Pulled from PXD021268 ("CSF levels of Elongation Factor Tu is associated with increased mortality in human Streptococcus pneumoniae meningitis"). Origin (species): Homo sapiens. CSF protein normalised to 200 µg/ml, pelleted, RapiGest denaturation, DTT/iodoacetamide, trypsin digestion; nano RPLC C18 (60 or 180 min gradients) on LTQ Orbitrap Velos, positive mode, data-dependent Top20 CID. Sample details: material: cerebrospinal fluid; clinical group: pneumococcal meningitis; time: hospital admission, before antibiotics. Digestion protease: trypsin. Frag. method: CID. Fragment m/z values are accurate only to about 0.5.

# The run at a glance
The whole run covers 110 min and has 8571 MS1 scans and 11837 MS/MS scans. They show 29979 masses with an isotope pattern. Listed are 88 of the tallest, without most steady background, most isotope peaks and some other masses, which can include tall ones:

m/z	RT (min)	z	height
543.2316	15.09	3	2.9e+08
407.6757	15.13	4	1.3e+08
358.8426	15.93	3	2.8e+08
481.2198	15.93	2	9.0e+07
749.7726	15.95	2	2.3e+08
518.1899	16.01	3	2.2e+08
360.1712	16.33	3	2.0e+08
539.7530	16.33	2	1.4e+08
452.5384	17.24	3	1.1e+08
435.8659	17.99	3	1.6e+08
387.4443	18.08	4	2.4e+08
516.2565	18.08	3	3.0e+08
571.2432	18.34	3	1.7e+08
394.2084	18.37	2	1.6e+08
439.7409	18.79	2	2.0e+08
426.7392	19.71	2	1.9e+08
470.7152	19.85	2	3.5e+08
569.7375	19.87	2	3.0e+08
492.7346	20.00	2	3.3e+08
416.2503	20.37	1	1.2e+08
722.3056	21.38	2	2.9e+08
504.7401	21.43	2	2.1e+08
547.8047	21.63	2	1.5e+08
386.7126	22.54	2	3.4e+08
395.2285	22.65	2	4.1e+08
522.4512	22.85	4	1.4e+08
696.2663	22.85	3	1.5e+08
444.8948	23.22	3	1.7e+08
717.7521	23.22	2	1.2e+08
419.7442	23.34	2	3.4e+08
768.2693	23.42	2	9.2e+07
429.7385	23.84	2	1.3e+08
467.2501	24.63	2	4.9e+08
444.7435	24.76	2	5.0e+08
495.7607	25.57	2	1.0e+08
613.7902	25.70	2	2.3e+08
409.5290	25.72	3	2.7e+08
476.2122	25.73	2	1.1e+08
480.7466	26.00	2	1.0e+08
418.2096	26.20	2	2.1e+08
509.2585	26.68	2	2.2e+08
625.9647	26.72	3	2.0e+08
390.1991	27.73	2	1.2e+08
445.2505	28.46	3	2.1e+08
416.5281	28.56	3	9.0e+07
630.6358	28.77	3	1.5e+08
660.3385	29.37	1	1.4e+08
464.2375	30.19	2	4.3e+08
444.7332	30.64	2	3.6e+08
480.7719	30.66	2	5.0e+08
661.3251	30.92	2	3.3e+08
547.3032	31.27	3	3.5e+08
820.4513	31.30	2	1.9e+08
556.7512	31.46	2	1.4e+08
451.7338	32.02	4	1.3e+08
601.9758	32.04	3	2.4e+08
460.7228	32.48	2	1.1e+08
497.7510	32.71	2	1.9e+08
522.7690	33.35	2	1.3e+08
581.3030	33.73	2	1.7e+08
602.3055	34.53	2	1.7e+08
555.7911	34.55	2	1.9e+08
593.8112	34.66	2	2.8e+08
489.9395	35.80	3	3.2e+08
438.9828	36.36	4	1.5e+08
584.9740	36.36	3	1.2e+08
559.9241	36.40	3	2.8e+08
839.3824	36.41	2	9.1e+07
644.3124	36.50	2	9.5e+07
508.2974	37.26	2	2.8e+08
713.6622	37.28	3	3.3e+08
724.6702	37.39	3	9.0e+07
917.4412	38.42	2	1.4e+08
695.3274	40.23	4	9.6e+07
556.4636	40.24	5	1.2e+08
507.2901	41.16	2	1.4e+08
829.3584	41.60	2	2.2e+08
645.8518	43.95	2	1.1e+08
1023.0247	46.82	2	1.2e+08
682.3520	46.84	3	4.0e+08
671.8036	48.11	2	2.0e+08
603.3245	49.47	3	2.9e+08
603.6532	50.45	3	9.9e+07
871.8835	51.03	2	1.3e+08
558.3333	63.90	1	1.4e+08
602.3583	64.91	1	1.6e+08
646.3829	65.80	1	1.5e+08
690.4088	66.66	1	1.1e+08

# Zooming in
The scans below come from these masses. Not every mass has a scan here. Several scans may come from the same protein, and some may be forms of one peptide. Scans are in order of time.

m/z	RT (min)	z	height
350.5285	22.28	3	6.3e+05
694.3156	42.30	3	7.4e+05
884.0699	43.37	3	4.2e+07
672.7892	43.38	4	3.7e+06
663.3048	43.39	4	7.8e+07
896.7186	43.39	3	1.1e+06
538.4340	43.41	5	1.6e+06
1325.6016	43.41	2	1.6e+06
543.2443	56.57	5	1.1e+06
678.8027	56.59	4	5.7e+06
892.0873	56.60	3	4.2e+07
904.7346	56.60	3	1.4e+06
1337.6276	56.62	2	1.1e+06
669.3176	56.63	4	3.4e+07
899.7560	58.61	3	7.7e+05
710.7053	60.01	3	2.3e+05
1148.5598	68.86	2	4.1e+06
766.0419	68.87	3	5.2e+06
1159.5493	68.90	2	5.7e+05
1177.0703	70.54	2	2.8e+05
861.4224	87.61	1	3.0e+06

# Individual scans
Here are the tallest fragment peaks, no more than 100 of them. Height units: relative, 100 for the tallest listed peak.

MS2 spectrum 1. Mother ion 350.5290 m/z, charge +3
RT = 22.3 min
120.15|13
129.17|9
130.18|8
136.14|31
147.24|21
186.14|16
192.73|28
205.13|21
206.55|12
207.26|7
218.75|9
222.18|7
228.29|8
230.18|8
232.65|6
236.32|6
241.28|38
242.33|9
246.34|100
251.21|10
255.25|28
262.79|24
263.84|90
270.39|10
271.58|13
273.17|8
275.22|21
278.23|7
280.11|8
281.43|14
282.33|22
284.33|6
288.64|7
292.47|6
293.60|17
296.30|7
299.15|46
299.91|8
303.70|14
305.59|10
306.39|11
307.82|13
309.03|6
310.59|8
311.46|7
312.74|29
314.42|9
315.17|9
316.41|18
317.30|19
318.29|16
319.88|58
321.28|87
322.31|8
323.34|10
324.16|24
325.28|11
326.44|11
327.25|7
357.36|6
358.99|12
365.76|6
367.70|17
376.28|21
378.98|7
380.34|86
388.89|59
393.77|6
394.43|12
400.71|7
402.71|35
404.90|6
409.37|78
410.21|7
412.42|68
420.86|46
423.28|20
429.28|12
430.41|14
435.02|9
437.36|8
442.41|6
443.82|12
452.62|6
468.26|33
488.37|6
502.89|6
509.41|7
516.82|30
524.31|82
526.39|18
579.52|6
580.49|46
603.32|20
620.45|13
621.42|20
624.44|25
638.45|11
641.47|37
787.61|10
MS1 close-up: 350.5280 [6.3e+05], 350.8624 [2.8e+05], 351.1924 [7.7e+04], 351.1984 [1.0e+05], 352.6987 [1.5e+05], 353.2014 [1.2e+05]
Fragment assignments: y1+ 147.24, y2+ 246.34, y3+ 409.37, y4+ 524.31, y4++ 262.79, y5+ 638.45, y5++ 319.88, y6++ 376.28, b1+ 186.14, b3+ 412.42, b4+ 526.39, b4++ 263.84, b5+ 641.47, b5++ 321.28, b6++ 402.71, y1-H2O+ 129.17, y2-H2O+ 228.29, b2-NH3+ 282.33, b4-NH3+ 509.41, imm Y 136.14, y3+ 13C 410.21
First choice: (cam)-KLINDYVK (0.80); or K(cam)LINDYVK (0.10)
Source protein: Alpha-1-antichymotrypsin (SERPINA3, P01011)

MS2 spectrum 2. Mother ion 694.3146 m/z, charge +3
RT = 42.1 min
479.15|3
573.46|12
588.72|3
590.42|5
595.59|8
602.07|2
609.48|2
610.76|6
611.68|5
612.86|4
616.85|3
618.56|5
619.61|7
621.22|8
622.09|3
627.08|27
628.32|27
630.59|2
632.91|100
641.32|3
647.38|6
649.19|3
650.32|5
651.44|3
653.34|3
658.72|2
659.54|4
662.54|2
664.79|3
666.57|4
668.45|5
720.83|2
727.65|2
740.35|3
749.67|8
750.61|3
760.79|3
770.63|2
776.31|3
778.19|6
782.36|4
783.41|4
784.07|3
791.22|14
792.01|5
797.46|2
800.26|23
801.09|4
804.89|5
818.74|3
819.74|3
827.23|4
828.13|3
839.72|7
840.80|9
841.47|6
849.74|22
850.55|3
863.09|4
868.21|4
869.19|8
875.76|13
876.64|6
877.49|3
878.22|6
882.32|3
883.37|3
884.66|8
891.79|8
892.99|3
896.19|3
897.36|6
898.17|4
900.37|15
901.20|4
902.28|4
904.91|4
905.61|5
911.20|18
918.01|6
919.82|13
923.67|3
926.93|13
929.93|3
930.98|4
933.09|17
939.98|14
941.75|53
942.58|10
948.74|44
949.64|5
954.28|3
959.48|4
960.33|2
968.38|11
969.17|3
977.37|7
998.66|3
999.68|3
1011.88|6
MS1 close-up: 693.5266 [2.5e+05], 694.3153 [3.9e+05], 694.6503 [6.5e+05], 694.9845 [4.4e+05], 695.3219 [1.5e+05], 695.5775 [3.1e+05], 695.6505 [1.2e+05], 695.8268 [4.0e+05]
Fragment assignments: y5+ 573.46, y14++ 800.26, y15++ 849.74, y16++ 900.37, y17++ 948.74, b9+ 941.75, b16++ 875.76, b17++ 911.20, b18++ 968.38, b9+ 13C 942.58
First choice: ANPTVTLFPPSSEELQANK + a calcium ion in place of two protons (+37.947 Da) (site open) (0.90)
Source protein: Immunoglobulin lambda-1 light chain (P0DOX8) (or a close relative)

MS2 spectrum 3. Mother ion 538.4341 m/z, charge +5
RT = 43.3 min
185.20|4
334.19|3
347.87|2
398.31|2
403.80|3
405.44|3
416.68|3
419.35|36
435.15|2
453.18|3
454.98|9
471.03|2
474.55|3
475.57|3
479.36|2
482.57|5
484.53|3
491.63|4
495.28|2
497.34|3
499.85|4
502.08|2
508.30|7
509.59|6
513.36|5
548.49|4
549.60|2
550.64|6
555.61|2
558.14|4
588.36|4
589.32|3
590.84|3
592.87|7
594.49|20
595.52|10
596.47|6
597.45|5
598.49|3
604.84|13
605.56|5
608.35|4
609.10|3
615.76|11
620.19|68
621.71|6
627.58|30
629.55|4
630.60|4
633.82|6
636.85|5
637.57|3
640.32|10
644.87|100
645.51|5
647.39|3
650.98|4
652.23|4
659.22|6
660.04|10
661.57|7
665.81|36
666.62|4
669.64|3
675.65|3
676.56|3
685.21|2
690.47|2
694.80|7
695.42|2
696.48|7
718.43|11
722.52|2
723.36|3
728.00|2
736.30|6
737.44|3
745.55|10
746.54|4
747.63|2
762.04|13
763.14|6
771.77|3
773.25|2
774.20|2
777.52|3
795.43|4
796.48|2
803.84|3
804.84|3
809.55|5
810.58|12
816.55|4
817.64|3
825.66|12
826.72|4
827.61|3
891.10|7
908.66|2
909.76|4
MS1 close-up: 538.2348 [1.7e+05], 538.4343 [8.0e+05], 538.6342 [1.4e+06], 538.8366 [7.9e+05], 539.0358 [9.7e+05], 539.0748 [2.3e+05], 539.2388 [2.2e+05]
Fragment assignments: y12++ 745.55, y13++ 825.66, y14+++ 594.49, y15+++ 627.58, y16+++ 665.81, b7+ 809.55, b8+ 908.66, b8++ 454.98, b20+++ 810.58
First choice: LVRPEVDVMC(cam)TAFHDNEETFLK with a calcium ion in place of two protons (+37.947 Da) (unlocalised) (0.90)
Source protein: Albumin (ALB, P02768)

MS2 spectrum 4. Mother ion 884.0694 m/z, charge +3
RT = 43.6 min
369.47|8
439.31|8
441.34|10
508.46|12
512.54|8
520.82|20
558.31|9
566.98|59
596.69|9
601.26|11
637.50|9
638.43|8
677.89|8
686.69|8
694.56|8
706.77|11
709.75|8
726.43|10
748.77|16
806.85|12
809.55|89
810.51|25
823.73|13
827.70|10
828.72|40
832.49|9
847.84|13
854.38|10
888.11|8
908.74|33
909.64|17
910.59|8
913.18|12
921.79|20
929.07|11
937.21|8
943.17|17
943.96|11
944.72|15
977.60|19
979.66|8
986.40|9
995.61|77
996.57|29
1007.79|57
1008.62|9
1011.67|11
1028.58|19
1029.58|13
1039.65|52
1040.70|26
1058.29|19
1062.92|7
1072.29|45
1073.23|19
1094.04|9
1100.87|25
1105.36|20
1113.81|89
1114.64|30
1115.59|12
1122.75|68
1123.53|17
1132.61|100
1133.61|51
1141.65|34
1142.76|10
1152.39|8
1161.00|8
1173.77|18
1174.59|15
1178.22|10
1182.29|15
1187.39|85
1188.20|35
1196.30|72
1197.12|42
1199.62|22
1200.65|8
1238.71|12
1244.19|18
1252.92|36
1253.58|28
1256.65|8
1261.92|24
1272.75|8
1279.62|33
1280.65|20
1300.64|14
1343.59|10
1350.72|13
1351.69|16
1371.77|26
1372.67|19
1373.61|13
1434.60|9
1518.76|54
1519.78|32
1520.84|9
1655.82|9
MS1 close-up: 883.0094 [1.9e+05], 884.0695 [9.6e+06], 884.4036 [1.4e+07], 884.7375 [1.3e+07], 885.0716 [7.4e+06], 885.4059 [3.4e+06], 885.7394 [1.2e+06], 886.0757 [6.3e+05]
Relative to scan 3, this peptide measures about 37.95 Da lighter. Shared peaks include scan 3's b7+ and b8+. Moved by the same mass, divided by the ion's charge: that scan's y12++ to 726.43.
Fragment assignments: y4+ 508.46, y5+ 637.50, y8+ 995.61, y9+ 1132.61, y9++ 566.98, y10+ 1279.62, y11+ 1350.72, y12++ 726.43, y15++ 921.79, y17++ 1028.58, y19++ 1141.65, b3+ 369.47, b6+ 694.56, b7+ 809.55, b8+ 908.74, b9+ 1039.65, b10+ 1199.62, b11+ 1300.64, b12+ 1371.77, b13+ 1518.76, b14+ 1655.82, b14++ 828.72, b16++ 943.17, b17++ 1007.79, b18++ 1072.29, b19++ 1122.75, b20++ 1196.30, b21++ 1252.92, b18-H2O++ 1062.92, b19-H2O++ 1113.81, a9+ 1011.67, a11+ 1272.75, b7+ 13C 810.51, b8+ 13C 909.64, y8+ 13C 996.57, b9+ 13C 1040.70, y9+ 13C 1133.61, b10+ 13C 1200.65, y10+ 13C 1280.65, b12+ 13C 1372.67, b13+ 13C 1519.78
First choice: LVRPEVDVMC(cam)TAFHDNEETFLK (0.99)
Source protein: Albumin (ALB, P02768)

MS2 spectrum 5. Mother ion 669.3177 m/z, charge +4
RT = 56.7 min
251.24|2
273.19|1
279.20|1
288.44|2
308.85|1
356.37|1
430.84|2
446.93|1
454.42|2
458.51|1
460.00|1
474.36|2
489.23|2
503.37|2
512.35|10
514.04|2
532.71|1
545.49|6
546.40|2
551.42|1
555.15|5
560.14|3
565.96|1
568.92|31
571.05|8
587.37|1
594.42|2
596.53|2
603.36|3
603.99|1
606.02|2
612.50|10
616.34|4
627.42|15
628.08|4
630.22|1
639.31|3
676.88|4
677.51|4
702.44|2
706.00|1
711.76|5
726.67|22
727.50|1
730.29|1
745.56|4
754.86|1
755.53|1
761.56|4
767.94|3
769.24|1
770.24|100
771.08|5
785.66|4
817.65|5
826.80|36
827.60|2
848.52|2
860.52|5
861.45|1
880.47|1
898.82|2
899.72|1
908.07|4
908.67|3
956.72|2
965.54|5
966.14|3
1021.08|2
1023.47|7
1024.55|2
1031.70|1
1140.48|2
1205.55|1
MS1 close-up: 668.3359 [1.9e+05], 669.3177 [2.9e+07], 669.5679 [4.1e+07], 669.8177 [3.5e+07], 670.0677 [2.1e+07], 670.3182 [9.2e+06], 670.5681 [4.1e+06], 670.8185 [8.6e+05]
Fragment assignments: y6+ 785.66, y7+ 898.82, y9++ 571.05, y10++ 627.42, y12++ 726.67, y13++ 770.24, y14++ 826.80, y15++ 908.07, b4+ 545.49, b5+ 616.34, b6+ 745.56, b7+ 860.52, b8+ 1023.47, b8++ 512.35, b9++ 568.92, b10++ 612.50, b12++ 711.76, y14-H2O++ 817.65, y16-H2O++ 956.72, b4+ 13C 546.40, b7+ 13C 861.45, y7+ 13C 899.72, b8+ 13C 1024.55
First choice: RMPC(cam)AEDYLSVVLNQLC(cam)VLHEK (0.99)
Source protein: Albumin (ALB, P02768)

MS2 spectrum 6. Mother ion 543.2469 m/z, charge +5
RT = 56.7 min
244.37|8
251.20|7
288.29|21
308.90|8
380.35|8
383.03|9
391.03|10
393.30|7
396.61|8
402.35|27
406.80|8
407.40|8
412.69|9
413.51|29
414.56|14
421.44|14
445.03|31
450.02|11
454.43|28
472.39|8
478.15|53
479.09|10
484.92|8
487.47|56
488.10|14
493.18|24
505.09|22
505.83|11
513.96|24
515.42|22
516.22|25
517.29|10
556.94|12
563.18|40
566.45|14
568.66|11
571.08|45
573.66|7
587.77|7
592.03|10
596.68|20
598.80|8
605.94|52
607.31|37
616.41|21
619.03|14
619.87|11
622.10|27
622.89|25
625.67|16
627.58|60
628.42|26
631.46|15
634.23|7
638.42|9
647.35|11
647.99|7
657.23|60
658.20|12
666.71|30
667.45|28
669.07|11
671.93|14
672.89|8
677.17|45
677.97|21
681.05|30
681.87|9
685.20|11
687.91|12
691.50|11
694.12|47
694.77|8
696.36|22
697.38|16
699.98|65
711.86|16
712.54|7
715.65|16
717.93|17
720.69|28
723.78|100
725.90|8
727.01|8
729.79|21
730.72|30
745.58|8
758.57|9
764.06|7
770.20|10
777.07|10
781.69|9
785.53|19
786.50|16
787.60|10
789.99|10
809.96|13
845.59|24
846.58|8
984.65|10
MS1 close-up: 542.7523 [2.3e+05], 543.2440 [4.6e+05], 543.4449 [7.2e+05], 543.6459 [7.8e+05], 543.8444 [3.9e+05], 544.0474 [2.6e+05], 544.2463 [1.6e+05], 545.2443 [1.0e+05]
Against scan 5, the neutral mass is about 37.96 Da heavier. Shared peaks include scan 5's b5+, y6+, y9++, y10++ and y13++. Shifted by that mass, divided by the ion's charge: scan 5's b9++ to 587.77, b10++ to 631.46, b12++ to 730.72.
Fragment assignments: y6+ 785.53, y6++ 393.30, y9++ 571.08, y10++ 627.58, y11++ 677.17, y12+++ 484.92, y13++ 770.20, y15+++ 605.94, y16++ 984.65, y17+++ 699.98, y18+++ 723.78, b2+ 288.29, b5+ 616.41, b5++ 308.90, b9++ 587.77, b10++ 631.46, b11++ 681.05, b12++ 730.72, y8++ or y13+++ 513.96
First choice: RMPC(cam)AEDYLSVVLNQLC(cam)VLHEK, carrying a potassium ion in place of a proton (+37.956 Da) at an undetermined site (0.90)
Source protein: Albumin (ALB, P02768)

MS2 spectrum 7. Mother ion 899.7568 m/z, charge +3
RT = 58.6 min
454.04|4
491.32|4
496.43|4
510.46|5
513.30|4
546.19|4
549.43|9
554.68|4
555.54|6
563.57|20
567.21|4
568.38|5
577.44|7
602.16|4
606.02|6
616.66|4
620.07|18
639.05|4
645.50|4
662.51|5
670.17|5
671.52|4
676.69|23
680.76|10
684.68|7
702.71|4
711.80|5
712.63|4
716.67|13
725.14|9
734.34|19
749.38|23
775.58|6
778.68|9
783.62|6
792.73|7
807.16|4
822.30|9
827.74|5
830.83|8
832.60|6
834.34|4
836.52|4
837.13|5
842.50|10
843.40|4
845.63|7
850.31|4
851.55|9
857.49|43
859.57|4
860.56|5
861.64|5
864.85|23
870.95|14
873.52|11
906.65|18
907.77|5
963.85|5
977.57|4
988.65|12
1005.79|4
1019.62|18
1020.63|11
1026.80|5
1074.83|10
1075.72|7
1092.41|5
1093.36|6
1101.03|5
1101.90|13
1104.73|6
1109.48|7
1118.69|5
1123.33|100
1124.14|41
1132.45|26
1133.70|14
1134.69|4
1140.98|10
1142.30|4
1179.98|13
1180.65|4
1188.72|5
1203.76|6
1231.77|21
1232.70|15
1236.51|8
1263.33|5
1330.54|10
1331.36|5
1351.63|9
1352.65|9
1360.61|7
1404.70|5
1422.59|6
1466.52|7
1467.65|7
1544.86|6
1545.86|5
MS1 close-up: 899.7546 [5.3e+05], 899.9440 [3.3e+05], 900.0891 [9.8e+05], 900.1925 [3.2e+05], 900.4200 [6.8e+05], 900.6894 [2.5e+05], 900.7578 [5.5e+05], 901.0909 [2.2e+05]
Fragment assignments: no assignments
First choice: no confident match

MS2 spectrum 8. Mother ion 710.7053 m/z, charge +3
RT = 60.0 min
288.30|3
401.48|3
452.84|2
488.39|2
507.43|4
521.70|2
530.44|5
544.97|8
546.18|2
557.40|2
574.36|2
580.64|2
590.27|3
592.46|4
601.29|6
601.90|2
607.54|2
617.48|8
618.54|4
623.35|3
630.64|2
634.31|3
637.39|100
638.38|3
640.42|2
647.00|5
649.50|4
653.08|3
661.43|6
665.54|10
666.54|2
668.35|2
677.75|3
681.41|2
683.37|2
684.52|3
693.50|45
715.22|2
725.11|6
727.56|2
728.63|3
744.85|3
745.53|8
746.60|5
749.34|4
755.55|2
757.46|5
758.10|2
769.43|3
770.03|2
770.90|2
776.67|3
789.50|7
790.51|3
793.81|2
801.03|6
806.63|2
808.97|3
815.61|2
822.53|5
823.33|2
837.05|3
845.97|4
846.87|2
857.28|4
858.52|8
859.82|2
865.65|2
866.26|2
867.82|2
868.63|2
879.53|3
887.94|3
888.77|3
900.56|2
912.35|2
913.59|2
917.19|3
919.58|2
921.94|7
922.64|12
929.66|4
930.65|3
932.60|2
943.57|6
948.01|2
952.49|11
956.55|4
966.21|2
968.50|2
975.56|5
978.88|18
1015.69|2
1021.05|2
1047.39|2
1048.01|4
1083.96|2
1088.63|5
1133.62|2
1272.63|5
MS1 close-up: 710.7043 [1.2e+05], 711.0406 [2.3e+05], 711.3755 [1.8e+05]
Fragment assignments: y2+ 288.30, y3+ 401.48, y4+ 530.44, y5+ 617.48, y6+ 745.53, y7+ 858.52, y8+ 929.66, y17++ 952.49, b6+ 661.43, b7+ 789.50, b9+ 975.56, b10+ 1088.63, b13++ 693.50, b15++ 801.03, b18++ 978.88, y5+ 13C 618.54, y6+ 13C 746.60, b7+ 13C 790.51, y8+ 13C 930.65
First choice: (cam)-GLQYAAQEGLLALQSELLR (0.70)
Source protein: Lipopolysaccharide-binding protein (LBP, P18428), if the peptide is right

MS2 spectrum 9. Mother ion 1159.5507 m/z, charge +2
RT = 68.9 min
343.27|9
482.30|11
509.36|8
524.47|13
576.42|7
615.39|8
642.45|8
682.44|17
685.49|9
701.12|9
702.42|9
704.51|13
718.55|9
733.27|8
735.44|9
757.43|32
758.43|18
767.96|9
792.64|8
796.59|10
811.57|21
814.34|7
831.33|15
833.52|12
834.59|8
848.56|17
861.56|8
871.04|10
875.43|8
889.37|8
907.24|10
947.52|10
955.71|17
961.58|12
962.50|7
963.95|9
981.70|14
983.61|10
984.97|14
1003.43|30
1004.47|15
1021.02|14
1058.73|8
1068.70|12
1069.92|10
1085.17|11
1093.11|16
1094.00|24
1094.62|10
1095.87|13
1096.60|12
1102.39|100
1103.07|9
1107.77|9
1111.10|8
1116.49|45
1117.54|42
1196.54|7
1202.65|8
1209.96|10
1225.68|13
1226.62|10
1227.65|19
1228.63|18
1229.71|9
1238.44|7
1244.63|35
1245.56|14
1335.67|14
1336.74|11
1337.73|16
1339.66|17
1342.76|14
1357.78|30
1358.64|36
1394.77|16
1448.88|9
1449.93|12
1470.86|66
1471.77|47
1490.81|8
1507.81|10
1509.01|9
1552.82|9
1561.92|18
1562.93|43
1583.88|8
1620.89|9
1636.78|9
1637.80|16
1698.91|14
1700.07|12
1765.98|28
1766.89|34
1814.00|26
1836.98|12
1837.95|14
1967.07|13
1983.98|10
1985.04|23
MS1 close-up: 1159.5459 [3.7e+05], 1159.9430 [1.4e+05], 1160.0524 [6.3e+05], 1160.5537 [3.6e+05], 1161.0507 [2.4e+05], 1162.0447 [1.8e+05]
Fragment assignments: no assignments
First choice: no confident match

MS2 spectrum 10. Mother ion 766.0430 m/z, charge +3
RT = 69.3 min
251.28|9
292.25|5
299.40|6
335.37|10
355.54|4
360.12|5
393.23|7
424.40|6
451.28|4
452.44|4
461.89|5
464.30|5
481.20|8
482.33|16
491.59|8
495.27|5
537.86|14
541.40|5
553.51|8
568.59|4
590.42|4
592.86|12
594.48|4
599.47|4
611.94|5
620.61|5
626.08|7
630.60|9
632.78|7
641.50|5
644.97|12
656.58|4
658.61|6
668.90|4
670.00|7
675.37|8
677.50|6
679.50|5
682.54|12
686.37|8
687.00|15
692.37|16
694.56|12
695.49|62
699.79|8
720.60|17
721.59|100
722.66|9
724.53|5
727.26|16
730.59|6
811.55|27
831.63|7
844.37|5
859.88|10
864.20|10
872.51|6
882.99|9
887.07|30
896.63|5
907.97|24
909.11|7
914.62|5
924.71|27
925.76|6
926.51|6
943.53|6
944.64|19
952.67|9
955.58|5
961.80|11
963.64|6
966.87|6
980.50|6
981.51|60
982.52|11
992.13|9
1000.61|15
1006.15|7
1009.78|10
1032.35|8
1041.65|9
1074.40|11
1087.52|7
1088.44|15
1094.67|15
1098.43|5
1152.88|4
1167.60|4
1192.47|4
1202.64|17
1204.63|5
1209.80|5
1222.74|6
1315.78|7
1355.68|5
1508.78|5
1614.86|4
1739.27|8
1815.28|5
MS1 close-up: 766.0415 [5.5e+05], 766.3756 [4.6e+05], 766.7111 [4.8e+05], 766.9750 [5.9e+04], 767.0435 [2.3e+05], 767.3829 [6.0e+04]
Fragment assignments: y3+ 335.37, y4+ 482.33, y5+ 553.51, y6+ 682.54, y7+ 811.55, y8+ 924.71, y9+ 981.51, y10+ 1094.67, y11+ 1222.74, y11++ 611.94, y17++ 952.67, y18++ 1009.78, b3+ 393.23, b8+ 961.80, b9+ 1074.40, b9++ 537.86, b10+ 1202.64, b11+ 1315.78, b11++ 658.61, b12++ 687.00, b14+ 1614.86, b15++ 872.51, b16++ 907.97, b18++ 1032.35, y4-H2O+ 464.30, y9-H2O+ 963.64, y16-H2O++ 887.07, y18-H2O++ 1000.61, b10-H2O++ 592.86, a2+ 251.28, y8+ 13C 925.76, y9+ 13C 982.52
First choice: DYNLNDILLQLGIEEAFTSK (0.99)
Source protein: Alpha-1-antichymotrypsin (SERPINA3, P01011)

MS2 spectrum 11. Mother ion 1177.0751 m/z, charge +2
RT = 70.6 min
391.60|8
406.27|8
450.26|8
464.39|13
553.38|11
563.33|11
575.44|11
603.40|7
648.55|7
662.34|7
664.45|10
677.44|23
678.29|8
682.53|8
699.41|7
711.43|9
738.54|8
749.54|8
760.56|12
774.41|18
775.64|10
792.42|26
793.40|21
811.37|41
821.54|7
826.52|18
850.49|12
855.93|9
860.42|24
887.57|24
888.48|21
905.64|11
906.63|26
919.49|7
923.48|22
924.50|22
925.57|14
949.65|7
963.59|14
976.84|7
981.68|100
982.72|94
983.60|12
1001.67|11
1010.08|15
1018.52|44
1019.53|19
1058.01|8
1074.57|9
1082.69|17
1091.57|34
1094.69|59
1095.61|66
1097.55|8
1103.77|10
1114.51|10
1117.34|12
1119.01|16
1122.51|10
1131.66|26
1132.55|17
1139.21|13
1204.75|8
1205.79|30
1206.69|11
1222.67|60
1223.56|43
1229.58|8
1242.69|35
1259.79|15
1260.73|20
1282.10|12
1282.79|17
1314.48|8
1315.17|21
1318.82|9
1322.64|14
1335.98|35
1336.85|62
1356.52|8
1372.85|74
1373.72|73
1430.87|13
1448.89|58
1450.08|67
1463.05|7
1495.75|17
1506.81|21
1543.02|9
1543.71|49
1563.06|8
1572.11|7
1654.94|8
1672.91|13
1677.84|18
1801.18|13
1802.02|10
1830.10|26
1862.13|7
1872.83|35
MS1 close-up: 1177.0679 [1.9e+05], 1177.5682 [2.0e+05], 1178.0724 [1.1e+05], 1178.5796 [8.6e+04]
Relative to scan 10, the neutral mass is about 57.03 Da heavier. Shared peaks include scan 10's y5+, y6+, y7+, y9+, y10+ and y11+. Shifted by that mass: scan 10's b3+ to 450.26, b8+ to 1018.52, b9+ to 1131.66, b10+ to 1259.79, b11+ to 1372.85.
Fragment assignments: y5+ 553.38, y6+ 682.53, y7+ 811.37, y9+ 981.68, y10+ 1094.69, y11+ 1222.67, y12+ 1335.98, y13+ 1448.89, y19++ 1091.57, b3+ 450.26, b4+ 563.33, b5+ 677.44, b6+ 792.42, b7+ 905.64, b8+ 1018.52, b9+ 1131.66, b10+ 1259.79, b11+ 1372.85, b13+ 1543.02, b15+ 1801.18, y4-H2O+ 464.39, y6-H2O+ 664.45, y8-H2O+ 906.63, y9-H2O+ 963.59, y11-H2O+ 1204.75, y12-NH3+ 1318.82, y13-H2O+ 1430.87, b6-H2O+ 774.41, b7-H2O+ 887.57, b8-NH3+ 1001.67, b9-NH3+ 1114.51, b10-NH3+ 1242.69, b14-NH3+ 1654.94, a9+ 1103.77, b5+ 13C 678.29, b8+ 13C 1019.53, b9+ 13C 1132.55, y11+ 13C 1223.56, b11+ 13C 1373.72, b15+ 13C 1802.02
First choice: (cam)-DYNLNDILLQLGIEEAFTSK (0.55); or D(cam)YNLNDILLQLGIEEAFTSK (0.20)
Source protein: Alpha-1-antichymotrypsin (SERPINA3, P01011), if the peptide is right

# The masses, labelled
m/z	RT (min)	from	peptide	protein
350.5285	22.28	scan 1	(cam)-KLINDYVK (site uncertain)	SERPINA3
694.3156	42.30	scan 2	ANPTVTLFPPSSEELQANK with a calcium ion in place of two protons (+37.947 Da) (unlocalised)	Immunoglobulin lambda-1 light chain (P0DOX8) (or a close relative)
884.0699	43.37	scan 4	LVRPEVDVMC(cam)TAFHDNEETFLK	ALB
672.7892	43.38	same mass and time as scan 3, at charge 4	LVRPEVDVMC(cam)TAFHDNEETFLK, carrying a calcium ion in place of two protons (+37.947 Da) at an undetermined site	ALB
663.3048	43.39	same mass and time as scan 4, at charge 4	LVRPEVDVMC(cam)TAFHDNEETFLK	ALB
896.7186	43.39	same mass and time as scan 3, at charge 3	LVRPEVDVMC(cam)TAFHDNEETFLK with a calcium ion in place of two protons (+37.947 Da); the site is not settled	ALB
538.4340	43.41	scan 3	LVRPEVDVMC(cam)TAFHDNEETFLK + a calcium ion in place of two protons (+37.947 Da) (site open)	ALB
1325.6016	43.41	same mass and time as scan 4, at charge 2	LVRPEVDVMC(cam)TAFHDNEETFLK	ALB
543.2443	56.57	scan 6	RMPC(cam)AEDYLSVVLNQLC(cam)VLHEK + a potassium ion in place of a proton (+37.956 Da) (site open)	ALB
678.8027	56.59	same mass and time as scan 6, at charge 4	RMPC(cam)AEDYLSVVLNQLC(cam)VLHEK with a potassium ion in place of a proton (+37.956 Da); the site is not settled	ALB
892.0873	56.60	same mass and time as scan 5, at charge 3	RMPC(cam)AEDYLSVVLNQLC(cam)VLHEK	ALB
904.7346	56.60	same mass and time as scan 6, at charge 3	RMPC(cam)AEDYLSVVLNQLC(cam)VLHEK with a potassium ion in place of a proton (+37.956 Da); the site is not settled	ALB
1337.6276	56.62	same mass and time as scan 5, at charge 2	RMPC(cam)AEDYLSVVLNQLC(cam)VLHEK	ALB
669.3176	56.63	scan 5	RMPC(cam)AEDYLSVVLNQLC(cam)VLHEK	ALB
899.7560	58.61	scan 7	unknown	-
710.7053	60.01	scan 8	(cam)-GLQYAAQEGLLALQSELLR (uncertain)	LBP, if the peptide is right
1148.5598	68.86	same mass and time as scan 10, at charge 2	DYNLNDILLQLGIEEAFTSK	SERPINA3
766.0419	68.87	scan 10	DYNLNDILLQLGIEEAFTSK	SERPINA3
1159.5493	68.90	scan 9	unknown	-
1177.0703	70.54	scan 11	(cam)-DYNLNDILLQLGIEEAFTSK (uncertain)	SERPINA3, if the peptide is right
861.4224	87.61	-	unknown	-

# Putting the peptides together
- Scans 1 and 10: 2 peptides of Alpha-1-antichymotrypsin (SERPINA3, P01011). These scans cover residues 178-185 and 321-340 of its 423 residues. Scan 11 may belong here too.
- Scans 3, 4, 5 and 6: 2 peptides of Albumin (ALB, P02768). These scans cover residues 139-160 and 469-490 of its 609 residues.